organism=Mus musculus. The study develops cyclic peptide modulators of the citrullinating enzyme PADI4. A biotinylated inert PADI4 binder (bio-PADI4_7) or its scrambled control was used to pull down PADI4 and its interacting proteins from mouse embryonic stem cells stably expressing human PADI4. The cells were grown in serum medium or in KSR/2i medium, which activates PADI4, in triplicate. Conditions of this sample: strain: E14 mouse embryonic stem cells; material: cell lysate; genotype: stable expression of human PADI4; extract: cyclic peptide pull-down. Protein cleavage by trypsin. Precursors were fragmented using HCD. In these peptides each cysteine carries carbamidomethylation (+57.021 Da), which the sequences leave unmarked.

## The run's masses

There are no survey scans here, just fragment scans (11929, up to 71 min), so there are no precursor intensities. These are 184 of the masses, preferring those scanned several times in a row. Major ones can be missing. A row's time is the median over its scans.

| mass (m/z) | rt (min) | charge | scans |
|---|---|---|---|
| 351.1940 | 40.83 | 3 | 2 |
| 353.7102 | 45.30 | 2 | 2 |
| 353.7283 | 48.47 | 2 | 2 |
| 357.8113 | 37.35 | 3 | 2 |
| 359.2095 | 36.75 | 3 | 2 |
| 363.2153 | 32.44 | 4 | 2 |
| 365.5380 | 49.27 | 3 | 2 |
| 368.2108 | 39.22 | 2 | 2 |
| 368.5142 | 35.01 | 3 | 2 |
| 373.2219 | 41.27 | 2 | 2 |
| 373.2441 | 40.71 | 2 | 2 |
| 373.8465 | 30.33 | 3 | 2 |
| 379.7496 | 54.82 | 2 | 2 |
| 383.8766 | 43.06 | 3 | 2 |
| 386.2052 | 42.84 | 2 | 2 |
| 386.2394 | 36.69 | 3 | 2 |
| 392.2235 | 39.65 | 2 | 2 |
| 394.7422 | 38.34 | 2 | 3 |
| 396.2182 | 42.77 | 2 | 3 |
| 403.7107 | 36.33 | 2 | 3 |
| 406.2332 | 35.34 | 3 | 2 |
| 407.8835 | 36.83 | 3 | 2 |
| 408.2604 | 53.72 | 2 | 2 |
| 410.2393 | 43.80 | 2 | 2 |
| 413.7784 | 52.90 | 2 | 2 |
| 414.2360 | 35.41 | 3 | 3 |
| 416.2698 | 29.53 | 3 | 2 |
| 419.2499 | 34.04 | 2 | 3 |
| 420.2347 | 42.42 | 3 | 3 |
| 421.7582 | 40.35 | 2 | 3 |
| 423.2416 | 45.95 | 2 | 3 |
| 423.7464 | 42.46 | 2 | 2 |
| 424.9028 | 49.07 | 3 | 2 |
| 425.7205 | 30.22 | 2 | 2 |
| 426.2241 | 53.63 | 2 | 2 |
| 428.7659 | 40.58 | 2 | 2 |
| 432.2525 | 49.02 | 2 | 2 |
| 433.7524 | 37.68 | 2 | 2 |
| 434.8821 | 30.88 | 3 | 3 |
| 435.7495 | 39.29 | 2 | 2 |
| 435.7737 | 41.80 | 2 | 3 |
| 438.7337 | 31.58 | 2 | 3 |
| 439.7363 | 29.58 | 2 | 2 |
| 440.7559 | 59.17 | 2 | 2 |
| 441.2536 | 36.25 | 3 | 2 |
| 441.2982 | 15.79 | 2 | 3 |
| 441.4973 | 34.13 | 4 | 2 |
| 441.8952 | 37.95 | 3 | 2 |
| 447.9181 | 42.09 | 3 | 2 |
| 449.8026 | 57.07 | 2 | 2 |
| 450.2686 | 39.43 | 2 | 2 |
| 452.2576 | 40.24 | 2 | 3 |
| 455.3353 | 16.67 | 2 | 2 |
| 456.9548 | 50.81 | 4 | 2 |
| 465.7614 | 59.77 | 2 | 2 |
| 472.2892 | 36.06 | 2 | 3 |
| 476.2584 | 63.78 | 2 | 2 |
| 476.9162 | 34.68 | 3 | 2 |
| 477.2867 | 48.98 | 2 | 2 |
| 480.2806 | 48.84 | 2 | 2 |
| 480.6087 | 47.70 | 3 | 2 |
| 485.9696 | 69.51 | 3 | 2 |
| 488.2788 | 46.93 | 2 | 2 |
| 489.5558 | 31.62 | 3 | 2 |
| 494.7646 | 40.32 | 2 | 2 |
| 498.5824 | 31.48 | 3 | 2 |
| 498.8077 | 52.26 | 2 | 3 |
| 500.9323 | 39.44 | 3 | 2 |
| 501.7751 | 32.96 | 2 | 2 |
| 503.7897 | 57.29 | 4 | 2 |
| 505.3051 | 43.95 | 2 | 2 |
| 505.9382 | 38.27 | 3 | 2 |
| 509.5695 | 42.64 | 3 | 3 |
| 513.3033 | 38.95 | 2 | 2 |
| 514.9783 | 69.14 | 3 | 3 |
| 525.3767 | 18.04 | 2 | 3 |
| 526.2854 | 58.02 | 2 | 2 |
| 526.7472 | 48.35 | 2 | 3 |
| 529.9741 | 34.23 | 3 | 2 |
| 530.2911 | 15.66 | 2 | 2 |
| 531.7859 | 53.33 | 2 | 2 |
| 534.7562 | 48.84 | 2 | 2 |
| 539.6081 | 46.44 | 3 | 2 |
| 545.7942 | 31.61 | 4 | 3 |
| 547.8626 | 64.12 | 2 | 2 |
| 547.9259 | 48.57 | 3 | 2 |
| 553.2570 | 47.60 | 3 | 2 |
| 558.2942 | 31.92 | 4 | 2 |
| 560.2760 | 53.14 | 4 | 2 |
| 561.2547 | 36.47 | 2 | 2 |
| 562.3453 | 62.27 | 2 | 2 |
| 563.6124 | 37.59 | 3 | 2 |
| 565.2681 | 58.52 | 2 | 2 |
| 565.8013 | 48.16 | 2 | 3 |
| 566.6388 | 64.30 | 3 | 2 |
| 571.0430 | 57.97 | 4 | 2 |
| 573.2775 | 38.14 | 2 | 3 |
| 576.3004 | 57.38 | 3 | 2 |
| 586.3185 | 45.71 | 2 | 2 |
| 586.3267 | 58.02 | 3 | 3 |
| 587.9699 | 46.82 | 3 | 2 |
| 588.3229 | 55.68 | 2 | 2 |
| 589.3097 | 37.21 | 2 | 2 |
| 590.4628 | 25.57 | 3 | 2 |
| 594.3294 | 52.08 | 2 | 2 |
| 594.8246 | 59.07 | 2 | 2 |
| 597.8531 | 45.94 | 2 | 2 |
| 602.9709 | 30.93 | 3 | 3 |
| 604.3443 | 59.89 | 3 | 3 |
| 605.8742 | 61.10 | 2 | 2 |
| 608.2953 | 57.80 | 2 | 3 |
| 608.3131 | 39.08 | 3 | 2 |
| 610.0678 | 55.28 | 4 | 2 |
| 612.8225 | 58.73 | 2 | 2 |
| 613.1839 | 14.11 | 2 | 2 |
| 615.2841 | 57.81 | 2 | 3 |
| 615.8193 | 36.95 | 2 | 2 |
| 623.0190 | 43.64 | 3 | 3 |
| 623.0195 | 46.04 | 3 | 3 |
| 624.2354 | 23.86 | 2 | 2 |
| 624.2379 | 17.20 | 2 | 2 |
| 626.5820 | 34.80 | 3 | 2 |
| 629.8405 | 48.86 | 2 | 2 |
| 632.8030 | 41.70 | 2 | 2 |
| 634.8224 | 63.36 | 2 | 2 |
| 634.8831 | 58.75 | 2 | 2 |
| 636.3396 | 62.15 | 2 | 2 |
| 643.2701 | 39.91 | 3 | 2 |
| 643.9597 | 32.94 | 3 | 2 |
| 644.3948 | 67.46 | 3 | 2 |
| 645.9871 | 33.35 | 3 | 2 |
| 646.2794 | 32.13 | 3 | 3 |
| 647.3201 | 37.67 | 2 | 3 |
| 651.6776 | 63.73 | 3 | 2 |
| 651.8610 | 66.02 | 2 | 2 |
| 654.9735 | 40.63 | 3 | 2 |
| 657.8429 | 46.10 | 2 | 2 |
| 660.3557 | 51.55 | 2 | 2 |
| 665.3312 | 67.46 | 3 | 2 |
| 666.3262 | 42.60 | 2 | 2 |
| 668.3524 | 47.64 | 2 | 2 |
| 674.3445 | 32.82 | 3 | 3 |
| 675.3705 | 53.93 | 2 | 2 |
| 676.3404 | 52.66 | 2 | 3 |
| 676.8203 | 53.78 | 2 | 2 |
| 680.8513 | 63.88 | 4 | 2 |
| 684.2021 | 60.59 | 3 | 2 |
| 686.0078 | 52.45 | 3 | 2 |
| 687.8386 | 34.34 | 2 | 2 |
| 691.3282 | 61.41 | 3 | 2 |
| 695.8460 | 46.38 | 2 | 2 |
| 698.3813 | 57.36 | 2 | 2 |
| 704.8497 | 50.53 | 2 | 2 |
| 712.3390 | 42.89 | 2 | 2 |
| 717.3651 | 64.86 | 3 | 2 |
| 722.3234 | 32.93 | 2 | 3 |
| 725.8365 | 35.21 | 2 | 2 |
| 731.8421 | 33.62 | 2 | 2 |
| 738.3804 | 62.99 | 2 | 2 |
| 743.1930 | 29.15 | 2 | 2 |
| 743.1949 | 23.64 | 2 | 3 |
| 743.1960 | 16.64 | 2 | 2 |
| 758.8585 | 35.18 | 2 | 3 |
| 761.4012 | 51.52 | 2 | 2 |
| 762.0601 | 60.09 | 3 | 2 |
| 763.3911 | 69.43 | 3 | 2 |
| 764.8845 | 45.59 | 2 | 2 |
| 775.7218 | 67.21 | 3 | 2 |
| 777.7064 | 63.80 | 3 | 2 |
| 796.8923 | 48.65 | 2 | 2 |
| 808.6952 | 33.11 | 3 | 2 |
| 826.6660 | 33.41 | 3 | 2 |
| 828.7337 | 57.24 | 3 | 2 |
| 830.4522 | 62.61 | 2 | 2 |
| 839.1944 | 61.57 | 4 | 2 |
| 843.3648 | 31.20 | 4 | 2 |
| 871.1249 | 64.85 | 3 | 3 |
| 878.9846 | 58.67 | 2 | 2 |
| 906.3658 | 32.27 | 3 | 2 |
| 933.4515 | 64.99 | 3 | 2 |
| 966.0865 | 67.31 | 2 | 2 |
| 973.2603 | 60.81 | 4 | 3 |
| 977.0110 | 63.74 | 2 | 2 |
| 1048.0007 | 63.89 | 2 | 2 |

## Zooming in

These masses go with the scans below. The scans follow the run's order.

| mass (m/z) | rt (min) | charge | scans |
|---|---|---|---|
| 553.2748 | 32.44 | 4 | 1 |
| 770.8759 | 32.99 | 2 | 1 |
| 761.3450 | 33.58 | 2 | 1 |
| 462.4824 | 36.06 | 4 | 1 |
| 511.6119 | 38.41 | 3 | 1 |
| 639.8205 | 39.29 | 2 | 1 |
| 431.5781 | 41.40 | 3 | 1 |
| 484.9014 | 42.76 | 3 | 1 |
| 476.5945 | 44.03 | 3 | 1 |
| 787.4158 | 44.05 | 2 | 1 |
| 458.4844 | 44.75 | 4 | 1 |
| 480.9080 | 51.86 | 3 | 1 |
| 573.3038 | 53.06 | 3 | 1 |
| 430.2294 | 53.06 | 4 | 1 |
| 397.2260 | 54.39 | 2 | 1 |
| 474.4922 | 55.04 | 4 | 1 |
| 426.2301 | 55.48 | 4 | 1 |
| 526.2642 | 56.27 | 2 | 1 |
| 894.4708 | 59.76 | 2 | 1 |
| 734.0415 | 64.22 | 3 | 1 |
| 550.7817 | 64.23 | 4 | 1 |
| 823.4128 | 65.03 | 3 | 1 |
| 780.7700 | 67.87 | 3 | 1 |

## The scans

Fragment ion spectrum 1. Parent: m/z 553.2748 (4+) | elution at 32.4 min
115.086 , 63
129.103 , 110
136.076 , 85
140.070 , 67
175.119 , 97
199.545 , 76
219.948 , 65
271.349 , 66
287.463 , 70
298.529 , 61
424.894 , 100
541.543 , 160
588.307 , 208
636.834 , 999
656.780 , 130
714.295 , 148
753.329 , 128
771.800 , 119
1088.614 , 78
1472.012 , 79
Proposed sequence: GPYHSPNPSPGSSSSRPSVVGR selected as M+1 60% or another sequence or form 40%
Explained peaks:
ion	m/z
y1	175.12
y12++	588.31
y13++	636.83
y13+++	424.89
b7	753.33
immonium Y	136.08

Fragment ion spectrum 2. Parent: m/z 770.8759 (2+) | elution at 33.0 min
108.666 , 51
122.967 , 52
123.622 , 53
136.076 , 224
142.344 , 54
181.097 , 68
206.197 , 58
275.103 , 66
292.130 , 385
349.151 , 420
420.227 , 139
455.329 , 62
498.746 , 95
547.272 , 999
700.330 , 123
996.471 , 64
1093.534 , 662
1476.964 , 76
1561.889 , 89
Proposed sequence: YQGVPPQAPGNAGER 90%
Explained peaks:
ion	m/z
y7	700.33
y10	996.47
y10++	498.75
y11	1093.53
y11++	547.27
b2	292.13
b3	349.15
b2-NH3	275.10
immonium Y	136.08

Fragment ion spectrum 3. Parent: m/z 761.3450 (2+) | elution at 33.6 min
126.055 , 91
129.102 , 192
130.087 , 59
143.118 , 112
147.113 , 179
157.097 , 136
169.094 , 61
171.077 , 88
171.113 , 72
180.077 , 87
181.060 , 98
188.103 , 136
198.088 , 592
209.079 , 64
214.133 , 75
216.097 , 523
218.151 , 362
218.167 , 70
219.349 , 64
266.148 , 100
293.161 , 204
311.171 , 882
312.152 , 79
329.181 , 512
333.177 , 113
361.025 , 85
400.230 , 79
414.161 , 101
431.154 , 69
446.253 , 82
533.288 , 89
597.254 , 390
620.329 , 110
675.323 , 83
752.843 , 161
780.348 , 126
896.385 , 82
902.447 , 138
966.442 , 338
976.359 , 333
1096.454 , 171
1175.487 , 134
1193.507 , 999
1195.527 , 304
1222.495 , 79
Proposed sequence: QSIPSNDCSSLDAK 99%
Explained peaks:
ion	m/z
y1	147.11
y2	218.15
y3	333.18
y4	446.25
y5	533.29
y6	620.33
y7	780.35
y10	1096.45
y11	1193.51
y11++	597.25
b2	216.10
b3	329.18
y1-H2O	129.10
y1-NH3	130.09
y11-H2O	1175.49
b2-H2O	198.09
b3-H2O	311.17
b3-NH3	312.15
a2	188.10
prec-NH3++	752.84
internal-PSND	414.16

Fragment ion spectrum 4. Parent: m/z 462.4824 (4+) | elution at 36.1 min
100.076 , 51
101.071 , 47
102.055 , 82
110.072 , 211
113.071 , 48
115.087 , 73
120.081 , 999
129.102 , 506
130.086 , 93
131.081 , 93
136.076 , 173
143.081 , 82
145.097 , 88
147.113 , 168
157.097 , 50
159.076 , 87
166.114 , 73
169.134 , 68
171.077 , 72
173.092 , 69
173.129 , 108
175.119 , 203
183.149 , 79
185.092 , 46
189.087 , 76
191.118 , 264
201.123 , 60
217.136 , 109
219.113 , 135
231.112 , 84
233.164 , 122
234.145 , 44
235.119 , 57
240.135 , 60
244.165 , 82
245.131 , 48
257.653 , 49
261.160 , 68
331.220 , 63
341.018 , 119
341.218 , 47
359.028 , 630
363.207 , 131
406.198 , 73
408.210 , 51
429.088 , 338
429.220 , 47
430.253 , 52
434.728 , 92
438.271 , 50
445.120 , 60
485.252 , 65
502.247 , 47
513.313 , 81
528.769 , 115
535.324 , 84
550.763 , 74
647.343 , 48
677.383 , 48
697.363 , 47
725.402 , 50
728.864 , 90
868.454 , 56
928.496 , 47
Proposed sequence: FAATGSLVHHM(+15.99)TGLSSSK 90%
Explained peaks:
ion	m/z
y1	147.11
y2	234.15
y4	408.21
y10++	550.76
y14++	728.86
b2	219.11
y1-H2O	129.10
y1-NH3	130.09
a2	191.12
immonium H	110.07
immonium F	120.08

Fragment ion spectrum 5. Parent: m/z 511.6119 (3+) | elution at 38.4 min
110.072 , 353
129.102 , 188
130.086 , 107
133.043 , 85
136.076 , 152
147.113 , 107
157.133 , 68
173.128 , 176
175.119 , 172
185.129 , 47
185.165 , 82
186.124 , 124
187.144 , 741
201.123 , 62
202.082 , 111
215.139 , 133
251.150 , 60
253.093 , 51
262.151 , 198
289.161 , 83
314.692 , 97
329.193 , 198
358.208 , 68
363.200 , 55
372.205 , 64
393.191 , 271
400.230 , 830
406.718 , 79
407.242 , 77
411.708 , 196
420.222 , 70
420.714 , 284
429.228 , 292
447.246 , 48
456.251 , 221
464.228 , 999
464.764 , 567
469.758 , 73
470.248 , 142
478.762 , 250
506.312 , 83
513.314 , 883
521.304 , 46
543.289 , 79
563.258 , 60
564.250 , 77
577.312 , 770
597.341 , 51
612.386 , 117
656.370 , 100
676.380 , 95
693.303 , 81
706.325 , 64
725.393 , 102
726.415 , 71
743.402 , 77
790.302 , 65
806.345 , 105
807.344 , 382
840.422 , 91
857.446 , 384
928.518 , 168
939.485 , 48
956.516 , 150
Proposed sequence: KREELSNVLAAM(+15.99)R 99%
Explained peaks:
ion	m/z
y1	175.12
y3	393.19
y4	464.23
y5	577.31
y5++	289.16
y6	676.38
b4	543.29
b5	656.37
b6	743.40
b6++	372.21
b7	857.45
b7++	429.23
b8	956.52
b8++	478.76
y3-CH4SO	329.19
y4-CH4SO	400.23
y5-CH4SO	513.31
y6-CH4SO	612.39
b6-H2O	725.39
b6-H2O++	363.20
b7-NH3	840.42
b7-H2O++	420.22
b7-NH3++	420.71
b8-NH3	939.49
b8-H2O++	469.76
b8-NH3++	470.25
b11-H2O++	597.34
a8	928.52

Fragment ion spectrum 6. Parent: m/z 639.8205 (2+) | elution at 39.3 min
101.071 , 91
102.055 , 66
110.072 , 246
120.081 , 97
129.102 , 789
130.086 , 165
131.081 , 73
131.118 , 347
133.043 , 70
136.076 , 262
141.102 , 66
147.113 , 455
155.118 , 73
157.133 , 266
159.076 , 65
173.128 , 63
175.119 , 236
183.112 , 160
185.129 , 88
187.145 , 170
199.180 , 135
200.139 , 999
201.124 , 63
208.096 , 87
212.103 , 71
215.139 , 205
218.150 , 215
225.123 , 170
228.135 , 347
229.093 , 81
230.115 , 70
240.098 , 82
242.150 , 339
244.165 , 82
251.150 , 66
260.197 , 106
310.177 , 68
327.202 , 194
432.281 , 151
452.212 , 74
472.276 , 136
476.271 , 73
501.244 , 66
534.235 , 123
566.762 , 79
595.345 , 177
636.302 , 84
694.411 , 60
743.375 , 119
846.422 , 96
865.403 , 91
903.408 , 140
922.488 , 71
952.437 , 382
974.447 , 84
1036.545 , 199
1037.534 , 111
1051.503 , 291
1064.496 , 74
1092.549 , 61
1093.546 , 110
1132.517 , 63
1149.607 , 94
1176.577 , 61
Proposed sequence: NLVSTQCSELK 99%
Explained peaks:
ion	m/z
y1	147.11
y2	260.20
y4	476.27
y5	636.30
y7	865.40
y8	952.44
y9	1051.50
b2	228.14
b3	327.20
b10	1132.52
y1-H2O	129.10
y1-NH3	130.09
b3-NH3	310.18
a2	200.14
immonium Q	101.07
immonium E	102.06
immonium C(cam)	133.04
Apparently also in the isolation window: LQNNNVYTIAK/2 at m/z 639.35, with y2 218.15, b2 242.15, y4 432.28, y5 595.35, y6 694.41, y9 1036.55

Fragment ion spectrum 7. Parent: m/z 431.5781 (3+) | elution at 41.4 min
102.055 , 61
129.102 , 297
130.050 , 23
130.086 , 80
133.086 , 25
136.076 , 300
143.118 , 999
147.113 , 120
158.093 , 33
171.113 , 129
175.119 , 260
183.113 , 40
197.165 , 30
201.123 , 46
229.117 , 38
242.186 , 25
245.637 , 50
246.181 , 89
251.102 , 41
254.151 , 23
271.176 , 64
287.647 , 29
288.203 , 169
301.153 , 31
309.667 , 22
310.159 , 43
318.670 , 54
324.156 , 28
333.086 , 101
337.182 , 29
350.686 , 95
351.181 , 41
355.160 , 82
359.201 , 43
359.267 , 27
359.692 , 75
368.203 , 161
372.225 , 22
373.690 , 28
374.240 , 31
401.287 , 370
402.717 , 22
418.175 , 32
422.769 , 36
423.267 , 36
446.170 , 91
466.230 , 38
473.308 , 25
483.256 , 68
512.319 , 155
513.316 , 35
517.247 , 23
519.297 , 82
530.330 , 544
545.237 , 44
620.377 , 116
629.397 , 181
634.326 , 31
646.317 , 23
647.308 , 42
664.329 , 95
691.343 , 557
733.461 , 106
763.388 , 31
Proposed sequence: KKDYEVELLR 99%
Explained peaks:
ion	m/z
y1	175.12
y2	288.20
y3	401.29
y4	530.33
y5	629.40
b2++	129.10
b3	372.23
b5	664.33
y1-NH3	158.09
y2-NH3	271.18
y4-H2O	512.32
b5-H2O	646.32
b5-NH3	647.31
b5-NH3++	324.16
b6-NH3++	373.69
immonium E	102.06
immonium Y	136.08

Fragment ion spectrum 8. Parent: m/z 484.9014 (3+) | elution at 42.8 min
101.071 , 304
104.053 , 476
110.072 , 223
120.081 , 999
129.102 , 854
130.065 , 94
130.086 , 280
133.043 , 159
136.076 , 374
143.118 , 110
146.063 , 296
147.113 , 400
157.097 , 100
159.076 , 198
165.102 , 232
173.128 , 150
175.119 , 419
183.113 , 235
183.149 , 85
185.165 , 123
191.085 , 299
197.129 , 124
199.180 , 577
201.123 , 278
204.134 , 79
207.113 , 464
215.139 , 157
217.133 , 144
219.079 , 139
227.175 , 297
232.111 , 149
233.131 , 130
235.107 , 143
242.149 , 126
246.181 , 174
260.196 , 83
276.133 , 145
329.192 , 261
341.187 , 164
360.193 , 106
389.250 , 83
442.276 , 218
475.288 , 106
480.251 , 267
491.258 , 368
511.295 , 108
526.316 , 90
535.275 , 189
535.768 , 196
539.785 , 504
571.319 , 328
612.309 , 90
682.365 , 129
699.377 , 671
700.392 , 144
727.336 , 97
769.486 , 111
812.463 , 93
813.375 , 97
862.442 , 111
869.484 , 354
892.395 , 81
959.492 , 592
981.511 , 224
Proposed sequence: MSFQPYSHSQLK 99%
Explained peaks:
ion	m/z
y1	147.11
y2	260.20
y4	475.29
y6	699.38
y7	862.44
y8	959.49
y8++	480.25
b2	219.08
y1-H2O	129.10
y1-NH3	130.09
y6-H2O++	341.19
y9-H2O++	535.28
y9-NH3++	535.77
a2	191.09
immonium Q	101.07
immonium M	104.05
immonium H	110.07
immonium F	120.08
immonium Y	136.08

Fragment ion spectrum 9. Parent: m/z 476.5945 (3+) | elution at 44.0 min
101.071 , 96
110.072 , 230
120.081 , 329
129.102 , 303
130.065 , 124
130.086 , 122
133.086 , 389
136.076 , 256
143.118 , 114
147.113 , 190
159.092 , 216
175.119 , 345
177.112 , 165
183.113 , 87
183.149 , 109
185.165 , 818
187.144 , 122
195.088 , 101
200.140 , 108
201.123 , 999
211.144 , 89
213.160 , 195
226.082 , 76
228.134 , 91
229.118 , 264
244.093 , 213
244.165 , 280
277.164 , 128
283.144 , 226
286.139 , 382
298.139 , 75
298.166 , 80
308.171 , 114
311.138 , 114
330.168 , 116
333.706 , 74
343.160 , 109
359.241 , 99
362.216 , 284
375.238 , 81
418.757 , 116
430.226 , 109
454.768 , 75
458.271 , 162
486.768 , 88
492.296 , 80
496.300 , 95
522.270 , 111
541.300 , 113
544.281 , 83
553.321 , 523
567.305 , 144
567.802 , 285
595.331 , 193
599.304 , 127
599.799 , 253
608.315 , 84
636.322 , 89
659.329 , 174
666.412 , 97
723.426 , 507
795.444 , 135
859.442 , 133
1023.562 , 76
Proposed sequence: IVQDLSLHM(+15.99)SLR 99%
Explained peaks:
ion	m/z
y1	175.12
y3	375.24
y4	522.27
y5	659.33
y5++	330.17
y7	859.44
y7++	430.23
y8++	486.77
y9++	544.28
y10++	608.32
b2	213.16
y4-CH4SO	458.27
y5-CH4SO	595.33
y7-CH4SO	795.44
y8-CH4SO++	454.77
y9-CH4SO	1023.56
y10-H2O++	599.30
y10-NH3++	599.80
a2	185.17
internal-VQD	343.16
immonium Q	101.07
immonium H	110.07

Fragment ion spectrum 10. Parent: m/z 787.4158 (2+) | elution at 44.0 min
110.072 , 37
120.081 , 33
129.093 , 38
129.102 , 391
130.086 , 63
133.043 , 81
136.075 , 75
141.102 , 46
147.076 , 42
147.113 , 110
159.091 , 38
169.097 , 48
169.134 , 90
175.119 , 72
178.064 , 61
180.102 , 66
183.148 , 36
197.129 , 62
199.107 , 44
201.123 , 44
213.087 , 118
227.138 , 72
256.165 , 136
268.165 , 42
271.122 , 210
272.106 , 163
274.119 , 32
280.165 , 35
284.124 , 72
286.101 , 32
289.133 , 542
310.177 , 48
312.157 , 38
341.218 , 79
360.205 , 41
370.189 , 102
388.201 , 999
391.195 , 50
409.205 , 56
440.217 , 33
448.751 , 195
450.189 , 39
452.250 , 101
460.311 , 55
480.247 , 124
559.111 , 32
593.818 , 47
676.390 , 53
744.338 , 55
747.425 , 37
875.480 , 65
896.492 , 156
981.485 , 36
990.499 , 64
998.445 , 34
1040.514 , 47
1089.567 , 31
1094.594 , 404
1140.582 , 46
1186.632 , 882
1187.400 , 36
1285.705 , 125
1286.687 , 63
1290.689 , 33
Proposed sequence: CKVPVDQASESLLK 99%
Explained peaks:
ion	m/z
y1	147.11
y4	460.31
y6	676.39
y7	747.43
y8	875.48
y9	990.50
y10	1089.57
y11	1186.63
y11++	593.82
y12	1285.71
b2	289.13
b3	388.20
y1-H2O	129.10
y1-NH3	130.09
b2-H2O	271.12
b2-NH3	272.11
b3-H2O	370.19
a1	133.04
a3	360.21
internal-VP-CO	169.13
internal-VP	197.13
internal-SL	201.12
internal-PVD	312.16
internal-PVDQ	440.22

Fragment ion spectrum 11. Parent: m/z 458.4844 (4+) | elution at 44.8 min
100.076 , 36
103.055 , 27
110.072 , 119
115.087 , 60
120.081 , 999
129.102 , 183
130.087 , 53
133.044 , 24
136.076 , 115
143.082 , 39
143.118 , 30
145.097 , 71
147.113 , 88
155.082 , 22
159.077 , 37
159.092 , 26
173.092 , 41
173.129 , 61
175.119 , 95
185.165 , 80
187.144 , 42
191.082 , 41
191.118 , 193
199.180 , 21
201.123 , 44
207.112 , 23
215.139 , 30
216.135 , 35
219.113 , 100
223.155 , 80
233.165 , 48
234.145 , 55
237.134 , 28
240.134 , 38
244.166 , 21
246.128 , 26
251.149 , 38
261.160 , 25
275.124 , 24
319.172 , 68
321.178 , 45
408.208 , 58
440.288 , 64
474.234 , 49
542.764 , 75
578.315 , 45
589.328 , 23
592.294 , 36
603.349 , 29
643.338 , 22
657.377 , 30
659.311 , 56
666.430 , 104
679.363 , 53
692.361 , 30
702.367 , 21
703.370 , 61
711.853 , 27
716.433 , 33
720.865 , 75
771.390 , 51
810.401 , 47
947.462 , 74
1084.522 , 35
Relative to scan 4, the neutral mass is about 15.99 Da lighter. The peaks in common include that scan's b2, y1, y2 and y4. Shifted by that mass, divided by the ion's charge: scan 4's y10++ to 542.76, y14++ to 720.87.
Proposed sequence: FAATGSLVHHMTGLSSSK 99%
Explained peaks:
ion	m/z
y1	147.11
y2	234.15
y3	321.18
y4	408.21
y6	578.32
y7	679.36
y8	810.40
y9	947.46
y9++	474.23
y10	1084.52
y10++	542.76
y11++	592.29
y13++	692.36
y14++	720.87
y15++	771.39
b2	219.11
y1-H2O	129.10
y1-NH3	130.09
y2-H2O	216.14
a2	191.12
internal-AA-CO	115.09
internal-AA	143.08
internal-AT-CO	145.10
internal-AT-H2O	155.08
internal-TG	159.08
internal-AT	173.09
internal-SL-CO	173.13
internal-SL	201.12
internal-VH	237.13
internal-HH	275.12
immonium H	110.07
immonium F	120.08

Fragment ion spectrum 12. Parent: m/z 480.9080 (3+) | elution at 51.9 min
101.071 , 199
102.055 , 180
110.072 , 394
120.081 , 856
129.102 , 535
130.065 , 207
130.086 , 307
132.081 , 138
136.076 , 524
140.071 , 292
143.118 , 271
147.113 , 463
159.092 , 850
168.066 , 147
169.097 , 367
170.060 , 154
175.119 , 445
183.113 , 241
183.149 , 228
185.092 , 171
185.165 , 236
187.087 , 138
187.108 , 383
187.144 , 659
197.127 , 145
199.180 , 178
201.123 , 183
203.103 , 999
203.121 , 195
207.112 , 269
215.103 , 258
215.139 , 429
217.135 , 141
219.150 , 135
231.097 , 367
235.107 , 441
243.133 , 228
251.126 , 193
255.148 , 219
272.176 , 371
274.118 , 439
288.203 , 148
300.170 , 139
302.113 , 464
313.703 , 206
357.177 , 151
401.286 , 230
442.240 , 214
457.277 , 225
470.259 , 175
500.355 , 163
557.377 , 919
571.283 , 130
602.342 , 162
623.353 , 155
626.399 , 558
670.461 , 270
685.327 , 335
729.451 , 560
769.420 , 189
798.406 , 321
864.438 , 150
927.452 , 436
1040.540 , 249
Proposed sequence: VDWLELNETGHK 99%
Explained peaks:
ion	m/z
y1	147.11
y4	442.24
y5	571.28
y6	685.33
y7	798.41
y8	927.45
y9	1040.54
b2	215.10
y1-H2O	129.10
y1-NH3	130.09
a2	187.11
internal-ELN	357.18
internal-LELN	470.26
immonium E	102.06
immonium H	110.07
immonium W	159.09

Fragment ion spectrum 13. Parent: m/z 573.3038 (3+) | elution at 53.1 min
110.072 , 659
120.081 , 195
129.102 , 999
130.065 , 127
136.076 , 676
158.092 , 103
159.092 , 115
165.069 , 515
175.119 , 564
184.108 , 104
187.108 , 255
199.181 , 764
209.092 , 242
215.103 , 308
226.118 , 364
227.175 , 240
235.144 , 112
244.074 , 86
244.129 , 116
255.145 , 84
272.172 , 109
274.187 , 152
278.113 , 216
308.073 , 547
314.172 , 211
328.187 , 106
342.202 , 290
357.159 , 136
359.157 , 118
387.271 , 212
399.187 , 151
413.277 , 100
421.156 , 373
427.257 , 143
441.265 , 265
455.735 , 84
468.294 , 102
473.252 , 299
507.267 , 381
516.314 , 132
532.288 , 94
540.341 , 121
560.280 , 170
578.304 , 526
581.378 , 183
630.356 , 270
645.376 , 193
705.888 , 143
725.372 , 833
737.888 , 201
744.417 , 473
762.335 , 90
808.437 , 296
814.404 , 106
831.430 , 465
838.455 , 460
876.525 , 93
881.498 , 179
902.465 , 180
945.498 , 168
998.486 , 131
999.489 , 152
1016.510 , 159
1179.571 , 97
Proposed sequence: DKDTLSIHYLM(+15.99)LPR 99%
Explained peaks:
ion	m/z
y1	175.12
y2	272.17
y4	532.29
y5	645.38
y6	808.44
y7	945.50
y7++	473.25
y12++	737.89
b2	244.13
b3	359.16
b8++	455.74
y1-NH3	158.09
y2-NH3	255.15
y4-CH4SO	468.29
y5-CH4SO	581.38
y7-CH4SO	881.50
y12-CH4SO++	705.89
b2-H2O	226.12
immonium H	110.07
immonium Y	136.08

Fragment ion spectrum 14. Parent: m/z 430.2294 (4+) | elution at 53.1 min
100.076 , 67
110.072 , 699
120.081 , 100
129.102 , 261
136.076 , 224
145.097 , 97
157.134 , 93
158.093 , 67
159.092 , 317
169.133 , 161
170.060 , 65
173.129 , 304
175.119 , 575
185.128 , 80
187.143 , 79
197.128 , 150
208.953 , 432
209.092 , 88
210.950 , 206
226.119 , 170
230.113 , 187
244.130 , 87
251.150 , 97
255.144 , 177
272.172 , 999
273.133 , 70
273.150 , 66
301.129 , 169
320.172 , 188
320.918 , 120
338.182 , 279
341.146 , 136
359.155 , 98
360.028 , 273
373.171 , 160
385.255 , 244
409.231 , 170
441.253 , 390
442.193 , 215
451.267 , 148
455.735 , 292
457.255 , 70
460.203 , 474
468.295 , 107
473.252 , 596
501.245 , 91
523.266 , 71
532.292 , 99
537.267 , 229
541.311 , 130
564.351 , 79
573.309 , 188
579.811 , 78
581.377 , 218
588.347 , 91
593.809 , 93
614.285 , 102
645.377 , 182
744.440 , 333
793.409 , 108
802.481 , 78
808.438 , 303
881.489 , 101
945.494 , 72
Same neutral mass as scan 13, at another charge and at about the same time. Recurring here: that scan's b8++, y1, y2, y4, y5, y6, y7 and y7++.
Proposed sequence: DKDTLSIHYLM(+15.99)LPR 99%
Explained peaks:
ion	m/z
y1	175.12
y2	272.17
y3	385.26
y4	532.29
y5	645.38
y6	808.44
y7	945.49
y7++	473.25
y9++	573.31
b2	244.13
b3	359.16
b4	460.20
b8++	455.74
b9++	537.27
b10++	593.81
y1-NH3	158.09
y2-NH3	255.14
y4-CH4SO	468.30
y5-CH4SO	581.38
y6-CH4SO	744.44
y7-CH4SO++	441.25
y9-CH4SO++	541.31
b2-H2O	226.12
b3-H2O	341.15
b4-H2O	442.19
internal-IH	251.15
internal-HY-CO	273.13
internal-HY	301.13
internal-SIH-H2O	320.17
internal-SIH	338.18
internal-LSIH	451.27
internal-SIHY	501.25
immonium H	110.07
immonium Y	136.08

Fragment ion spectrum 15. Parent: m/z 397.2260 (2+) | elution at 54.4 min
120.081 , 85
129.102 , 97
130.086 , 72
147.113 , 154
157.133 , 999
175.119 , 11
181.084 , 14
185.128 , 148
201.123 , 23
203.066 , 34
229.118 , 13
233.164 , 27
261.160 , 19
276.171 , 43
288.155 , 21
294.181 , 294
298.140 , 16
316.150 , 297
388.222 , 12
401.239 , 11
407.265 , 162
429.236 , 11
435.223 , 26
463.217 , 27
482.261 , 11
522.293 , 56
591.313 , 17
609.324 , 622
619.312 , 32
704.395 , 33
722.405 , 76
Proposed sequence: ALSDLFK 99%
Explained peaks:
ion	m/z
y1	147.11
y2	294.18
y3	407.27
y4	522.29
y5	609.32
y6	722.41
b2	185.13
y1-H2O	129.10
y1-NH3	130.09
y2-H2O	276.17
y5-H2O	591.31
y6-H2O	704.40
b5-H2O	482.26
a2	157.13
prec-H2O++	388.22
internal-LS	201.12
internal-SD	203.07
internal-DL	229.12
internal-LF-CO	233.16
internal-LF	261.16
internal-LSD-H2O	298.14
internal-LSD	316.15
internal-LSDL	429.24
internal-SDLF	463.22
immonium F	120.08

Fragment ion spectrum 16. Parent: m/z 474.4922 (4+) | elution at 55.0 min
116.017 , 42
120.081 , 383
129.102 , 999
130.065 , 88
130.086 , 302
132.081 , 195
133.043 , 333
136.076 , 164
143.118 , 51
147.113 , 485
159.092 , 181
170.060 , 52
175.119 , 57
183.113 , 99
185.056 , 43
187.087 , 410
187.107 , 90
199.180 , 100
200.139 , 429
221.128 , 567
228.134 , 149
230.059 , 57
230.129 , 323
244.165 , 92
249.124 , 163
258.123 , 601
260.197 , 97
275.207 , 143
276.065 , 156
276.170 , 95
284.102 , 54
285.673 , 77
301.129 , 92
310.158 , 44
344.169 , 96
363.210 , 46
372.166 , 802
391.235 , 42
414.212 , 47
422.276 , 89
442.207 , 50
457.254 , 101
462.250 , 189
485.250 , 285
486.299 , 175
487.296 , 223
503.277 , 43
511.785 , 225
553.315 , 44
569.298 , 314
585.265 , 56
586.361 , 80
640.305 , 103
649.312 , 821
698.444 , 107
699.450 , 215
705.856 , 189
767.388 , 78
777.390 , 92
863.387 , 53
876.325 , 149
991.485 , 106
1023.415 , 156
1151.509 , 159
Proposed sequence: AWNLICDVSREEFKK 99%
Explained peaks:
ion	m/z
y1	147.11
y2	275.21
y3	422.28
y7++	462.25
y8++	511.79
y9++	569.30
y10++	649.31
y11++	705.86
b2	258.12
b3	372.17
b4	485.25
y1-H2O	129.10
y1-NH3	130.09
y8-NH3++	503.28
y10-H2O++	640.31
a2	230.13
a3	344.17
a4	457.25
internal-VS	187.11
internal-NL-CO	200.14
internal-NL	228.13
internal-CD	276.07
internal-FK	276.17
internal-WN	301.13
internal-WNL	414.21
immonium F	120.08
immonium C(cam)	133.04
immonium W	159.09

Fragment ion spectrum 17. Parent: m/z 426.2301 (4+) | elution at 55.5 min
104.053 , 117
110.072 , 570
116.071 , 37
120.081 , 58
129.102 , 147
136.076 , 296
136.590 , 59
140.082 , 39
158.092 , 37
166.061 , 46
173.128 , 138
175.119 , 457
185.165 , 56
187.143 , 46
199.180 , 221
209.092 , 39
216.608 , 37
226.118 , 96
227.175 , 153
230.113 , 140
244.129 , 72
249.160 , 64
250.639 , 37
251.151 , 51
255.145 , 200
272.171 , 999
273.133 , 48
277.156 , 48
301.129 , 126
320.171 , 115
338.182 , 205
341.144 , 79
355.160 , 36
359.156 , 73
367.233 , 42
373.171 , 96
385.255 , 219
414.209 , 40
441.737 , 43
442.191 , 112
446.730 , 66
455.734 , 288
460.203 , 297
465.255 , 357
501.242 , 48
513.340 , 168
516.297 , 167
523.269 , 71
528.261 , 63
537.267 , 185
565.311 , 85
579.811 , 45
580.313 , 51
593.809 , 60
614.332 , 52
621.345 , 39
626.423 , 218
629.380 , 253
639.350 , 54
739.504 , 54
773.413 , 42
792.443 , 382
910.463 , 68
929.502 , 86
Compared with scan 14, this peptide measures about 16.00 Da lighter. Recurring here: scan 14's b3, b4, b8++, b9++, b10++, y1, y2 and y3. Shifted by that mass, divided by the ion's charge: that scan's y4 to 516.30, y5 to 629.38, y6 to 792.44, y7 to 929.50, y7++ to 465.26.
Proposed sequence: DKDTLSIHYLMLPR 98%
Explained peaks:
ion	m/z
y1	175.12
y2	272.17
y2++	136.59
y3	385.26
y4	516.30
y5	629.38
y6	792.44
y7	929.50
y7++	465.26
y9++	565.31
b2	244.13
b3	359.16
b4	460.20
b8	910.46
b8++	455.73
b9++	537.27
b10++	593.81
y1-NH3	158.09
y2-NH3	255.15
b2-H2O	226.12
b3-H2O	341.14
b4-H2O	442.19
b8-H2O++	446.73
b9-H2O++	528.26
internal-YL-CO	249.16
internal-IH	251.15
internal-HY-CO	273.13
internal-YL	277.16
internal-HY	301.13
internal-SIH-H2O	320.17
internal-SIH	338.18
internal-SIHY	501.24
immonium M	104.05
immonium H	110.07
immonium Y	136.08

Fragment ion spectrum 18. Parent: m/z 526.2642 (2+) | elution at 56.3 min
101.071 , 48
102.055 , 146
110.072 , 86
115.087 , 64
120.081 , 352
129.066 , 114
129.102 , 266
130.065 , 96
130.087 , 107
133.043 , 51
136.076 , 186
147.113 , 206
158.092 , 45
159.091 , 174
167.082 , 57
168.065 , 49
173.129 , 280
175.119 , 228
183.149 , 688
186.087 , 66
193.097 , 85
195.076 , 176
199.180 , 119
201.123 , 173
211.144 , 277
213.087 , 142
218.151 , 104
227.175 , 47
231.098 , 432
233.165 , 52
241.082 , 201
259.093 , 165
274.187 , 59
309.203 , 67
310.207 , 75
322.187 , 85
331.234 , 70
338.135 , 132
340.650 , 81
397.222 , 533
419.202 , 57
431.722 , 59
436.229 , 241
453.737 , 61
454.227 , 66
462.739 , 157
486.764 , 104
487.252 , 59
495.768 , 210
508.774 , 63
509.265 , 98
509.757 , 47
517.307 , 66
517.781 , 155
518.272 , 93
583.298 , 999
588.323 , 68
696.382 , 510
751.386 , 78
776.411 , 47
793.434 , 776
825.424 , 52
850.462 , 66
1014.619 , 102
Proposed sequence: EEPLFNFR 99%
Explained peaks:
ion	m/z
y1	175.12
y2	322.19
y3	436.23
y4	583.30
y5	696.38
y6	793.43
y6++	397.22
b2	259.09
y1-NH3	158.09
y3-NH3	419.20
y6-NH3	776.41
b2-H2O	241.08
b3-H2O	338.14
a1	102.06
a2	231.10
internal-PL-CO	183.15
internal-PL	211.14
internal-EPLF	487.25
immonium F	120.08

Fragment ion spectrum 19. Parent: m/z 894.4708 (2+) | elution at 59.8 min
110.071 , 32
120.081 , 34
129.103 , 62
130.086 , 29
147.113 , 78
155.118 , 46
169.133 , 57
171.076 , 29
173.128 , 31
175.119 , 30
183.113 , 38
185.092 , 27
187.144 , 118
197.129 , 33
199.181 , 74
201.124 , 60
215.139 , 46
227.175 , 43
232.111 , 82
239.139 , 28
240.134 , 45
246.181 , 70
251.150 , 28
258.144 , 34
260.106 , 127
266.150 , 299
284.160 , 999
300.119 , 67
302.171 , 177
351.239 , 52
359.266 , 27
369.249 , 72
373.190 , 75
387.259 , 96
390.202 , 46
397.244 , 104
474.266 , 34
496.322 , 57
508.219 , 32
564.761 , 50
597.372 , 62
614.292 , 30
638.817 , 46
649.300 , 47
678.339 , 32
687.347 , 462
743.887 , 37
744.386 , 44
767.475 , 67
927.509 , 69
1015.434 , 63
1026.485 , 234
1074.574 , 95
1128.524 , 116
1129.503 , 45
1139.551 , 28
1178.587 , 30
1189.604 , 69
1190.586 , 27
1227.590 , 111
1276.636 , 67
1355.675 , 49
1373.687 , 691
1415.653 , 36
Proposed sequence: LSTLPSDFCGLTHLVK 99%
Explained peaks:
ion	m/z
y1	147.11
y2	246.18
y3	359.27
y4	496.32
y5	597.37
y7	767.48
y8	927.51
y9	1074.57
y10	1189.60
y11	1276.64
y11++	638.82
y12	1373.69
y12++	687.35
y13++	743.89
b2	201.12
b3	302.17
y1-H2O	129.10
y1-NH3	130.09
y12-H2O	1355.68
y12-H2O++	678.34
b2-H2O	183.11
b3-H2O	284.16
b4-H2O	397.24
a2	173.13
internal-PS	185.09
internal-TL-CO	187.14
internal-TL-H2O	197.13
internal-TL	215.14
internal-HL	251.15
internal-PSD	300.12
immonium H	110.07
immonium F	120.08
y13++ isotope	744.39

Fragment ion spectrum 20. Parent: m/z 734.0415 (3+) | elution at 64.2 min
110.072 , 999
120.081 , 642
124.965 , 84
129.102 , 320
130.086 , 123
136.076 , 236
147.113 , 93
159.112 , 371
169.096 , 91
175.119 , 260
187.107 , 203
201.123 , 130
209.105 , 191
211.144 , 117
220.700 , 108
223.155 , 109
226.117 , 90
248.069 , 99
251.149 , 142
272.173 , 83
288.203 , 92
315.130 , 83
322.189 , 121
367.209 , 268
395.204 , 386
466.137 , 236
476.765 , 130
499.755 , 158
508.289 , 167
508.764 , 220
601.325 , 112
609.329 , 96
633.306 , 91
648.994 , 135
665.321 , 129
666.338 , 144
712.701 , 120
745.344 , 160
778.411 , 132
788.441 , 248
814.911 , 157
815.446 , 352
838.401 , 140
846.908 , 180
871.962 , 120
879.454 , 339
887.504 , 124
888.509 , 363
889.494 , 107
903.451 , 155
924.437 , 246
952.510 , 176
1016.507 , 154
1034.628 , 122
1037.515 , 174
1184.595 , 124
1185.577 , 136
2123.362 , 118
Proposed sequence: SVAHITEADLFHTIETLM(+15.99)R 99%
Explained peaks:
ion	m/z
y1	175.12
y5	665.32
y6	778.41
y7	879.45
y8	1016.51
y8++	508.76
y14++	846.91
y15++	903.45
b2	187.11
b4	395.20
b5	508.29
b6	609.33
b9	924.44
b10	1037.52
b11	1184.60
y5-CH4SO	601.33
y8-CH4SO	952.51
y8-CH4SO++	476.77
y8-H2O++	499.76
y14-CH4SO++	814.91
y14-NH3++	838.40
b2-H2O	169.10
a2	159.11
a4	367.21
prec-CH4SO+++	712.70
internal-HI-CO	223.16
internal-HI	251.15
immonium H	110.07
immonium F	120.08

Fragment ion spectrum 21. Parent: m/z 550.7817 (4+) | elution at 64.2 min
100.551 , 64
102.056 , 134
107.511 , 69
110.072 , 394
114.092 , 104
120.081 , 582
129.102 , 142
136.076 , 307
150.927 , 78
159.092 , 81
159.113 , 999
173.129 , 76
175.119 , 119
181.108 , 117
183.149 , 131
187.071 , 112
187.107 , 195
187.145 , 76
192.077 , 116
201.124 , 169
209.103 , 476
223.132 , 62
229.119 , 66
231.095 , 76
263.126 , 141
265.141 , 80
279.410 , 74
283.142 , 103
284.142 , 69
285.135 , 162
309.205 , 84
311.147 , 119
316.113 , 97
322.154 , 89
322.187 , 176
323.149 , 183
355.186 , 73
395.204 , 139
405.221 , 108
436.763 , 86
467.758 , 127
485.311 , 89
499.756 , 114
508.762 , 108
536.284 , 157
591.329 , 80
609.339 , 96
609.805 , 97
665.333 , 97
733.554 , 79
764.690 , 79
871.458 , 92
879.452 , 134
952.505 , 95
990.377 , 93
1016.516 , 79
Same neutral mass as scan 20, in a different charge state and at about the same time. Shared peaks include scan 20's b2, b4, b6, y1, y5, y7, y8 and y8++.
Proposed sequence: SVAHITEADLFHTIETLM(+15.99)R 99%
Explained peaks:
ion	m/z
y1	175.12
y2	322.15
y4	536.28
y5	665.33
y7	879.45
y8	1016.52
y8++	508.76
b2	187.11
b4	395.20
b6	609.34
y8-H2O++	499.76
b6-H2O	591.33
a2	159.11
internal-AH-CO	181.11
internal-AD	187.07
internal-DL-CO	201.12
internal-AH	209.10
internal-DL	229.12
internal-TE	231.10
internal-FH	285.14
internal-EAD	316.11
internal-AHI	322.19
immonium E	102.06
immonium H	110.07
immonium F	120.08

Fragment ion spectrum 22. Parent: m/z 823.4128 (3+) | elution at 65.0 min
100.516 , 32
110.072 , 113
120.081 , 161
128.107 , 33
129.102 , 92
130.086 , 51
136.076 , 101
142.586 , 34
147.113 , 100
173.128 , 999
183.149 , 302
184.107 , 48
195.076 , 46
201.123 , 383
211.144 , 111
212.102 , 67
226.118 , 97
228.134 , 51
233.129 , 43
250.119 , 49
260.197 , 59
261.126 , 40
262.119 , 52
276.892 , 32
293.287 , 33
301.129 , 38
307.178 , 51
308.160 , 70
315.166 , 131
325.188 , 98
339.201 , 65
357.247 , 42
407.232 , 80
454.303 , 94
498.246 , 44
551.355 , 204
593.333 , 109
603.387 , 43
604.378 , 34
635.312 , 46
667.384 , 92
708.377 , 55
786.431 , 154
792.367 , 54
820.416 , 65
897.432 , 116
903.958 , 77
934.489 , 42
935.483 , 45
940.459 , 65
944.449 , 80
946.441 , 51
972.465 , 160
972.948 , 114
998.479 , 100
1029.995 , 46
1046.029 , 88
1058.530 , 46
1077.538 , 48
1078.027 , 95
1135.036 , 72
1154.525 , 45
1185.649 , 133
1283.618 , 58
Proposed sequence: SINPLGGFVHYGEVTN(+0.98)DFIM(+15.99)LK 95%
Explained peaks:
ion	m/z
y1	147.11
y2	260.20
y3	407.23
y5	667.38
y7	897.43
y8	998.48
y11	1283.62
y13++	792.37
y17++	972.47
y19++	1077.54
b2	201.12
b3	315.17
y1-H2O	129.10
y1-NH3	130.09
y5-CH4SO	603.39
y8-CH4SO	934.49
y17-CH4SO++	940.46
a2	173.13
internal-PL-CO	183.15
internal-NP-CO	184.11
internal-PL	211.14
internal-NP	212.10
internal-IN	228.13
internal-IM(+15.99)	261.13
internal-GGF	262.12
internal-HY	301.13
internal-INP	325.19
immonium H	110.07
immonium F	120.08
immonium Y	136.08

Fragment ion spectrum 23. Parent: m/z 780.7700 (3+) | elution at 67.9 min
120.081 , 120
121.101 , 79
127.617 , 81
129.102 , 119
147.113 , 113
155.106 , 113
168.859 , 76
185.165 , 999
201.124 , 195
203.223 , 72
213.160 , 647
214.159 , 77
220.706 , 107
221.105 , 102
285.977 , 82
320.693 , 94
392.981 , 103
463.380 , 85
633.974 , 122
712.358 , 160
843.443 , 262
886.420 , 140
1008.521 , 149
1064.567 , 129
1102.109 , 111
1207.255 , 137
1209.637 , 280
Proposed sequence: IVLSLEPLEHPLISSPSFFSK 85% or another sequence or form 15%
Explained peaks:
ion	m/z
y1	147.11
y6	712.36
y8	886.42
y11	1209.64
y15++	843.44
y19++	1064.57
b2	213.16
y1-H2O	129.10
a2	185.17
internal-LS	201.12
immonium F	120.08

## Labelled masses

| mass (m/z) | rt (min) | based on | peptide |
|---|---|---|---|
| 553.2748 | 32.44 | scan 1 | GPYHSPNPSPGSSSSRPSVVGR selected as M+1 (uncertain) |
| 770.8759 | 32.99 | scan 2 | YQGVPPQAPGNAGER |
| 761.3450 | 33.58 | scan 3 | QSIPSNDCSSLDAK |
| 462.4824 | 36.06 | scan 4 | FAATGSLVHHM(+15.99)TGLSSSK |
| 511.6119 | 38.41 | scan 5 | KREELSNVLAAM(+15.99)R |
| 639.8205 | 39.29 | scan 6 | NLVSTQCSELK |
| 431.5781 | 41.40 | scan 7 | KKDYEVELLR |
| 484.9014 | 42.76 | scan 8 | MSFQPYSHSQLK |
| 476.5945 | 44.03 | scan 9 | IVQDLSLHM(+15.99)SLR |
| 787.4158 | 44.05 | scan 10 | CKVPVDQASESLLK |
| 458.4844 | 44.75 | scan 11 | FAATGSLVHHMTGLSSSK |
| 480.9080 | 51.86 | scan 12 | VDWLELNETGHK |
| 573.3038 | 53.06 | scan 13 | DKDTLSIHYLM(+15.99)LPR |
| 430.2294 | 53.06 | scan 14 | DKDTLSIHYLM(+15.99)LPR |
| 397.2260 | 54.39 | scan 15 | ALSDLFK |
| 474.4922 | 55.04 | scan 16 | AWNLICDVSREEFKK |
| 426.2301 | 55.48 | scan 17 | DKDTLSIHYLMLPR |
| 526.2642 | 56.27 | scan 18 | EEPLFNFR |
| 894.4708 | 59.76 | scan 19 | LSTLPSDFCGLTHLVK |
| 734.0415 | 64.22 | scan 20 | SVAHITEADLFHTIETLM(+15.99)R |
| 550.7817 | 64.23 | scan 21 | SVAHITEADLFHTIETLM(+15.99)R |
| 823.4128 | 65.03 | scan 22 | SINPLGGFVHYGEVTN(+0.98)DFIM(+15.99)LK |
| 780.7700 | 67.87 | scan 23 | IVLSLEPLEHPLISSPSFFSK |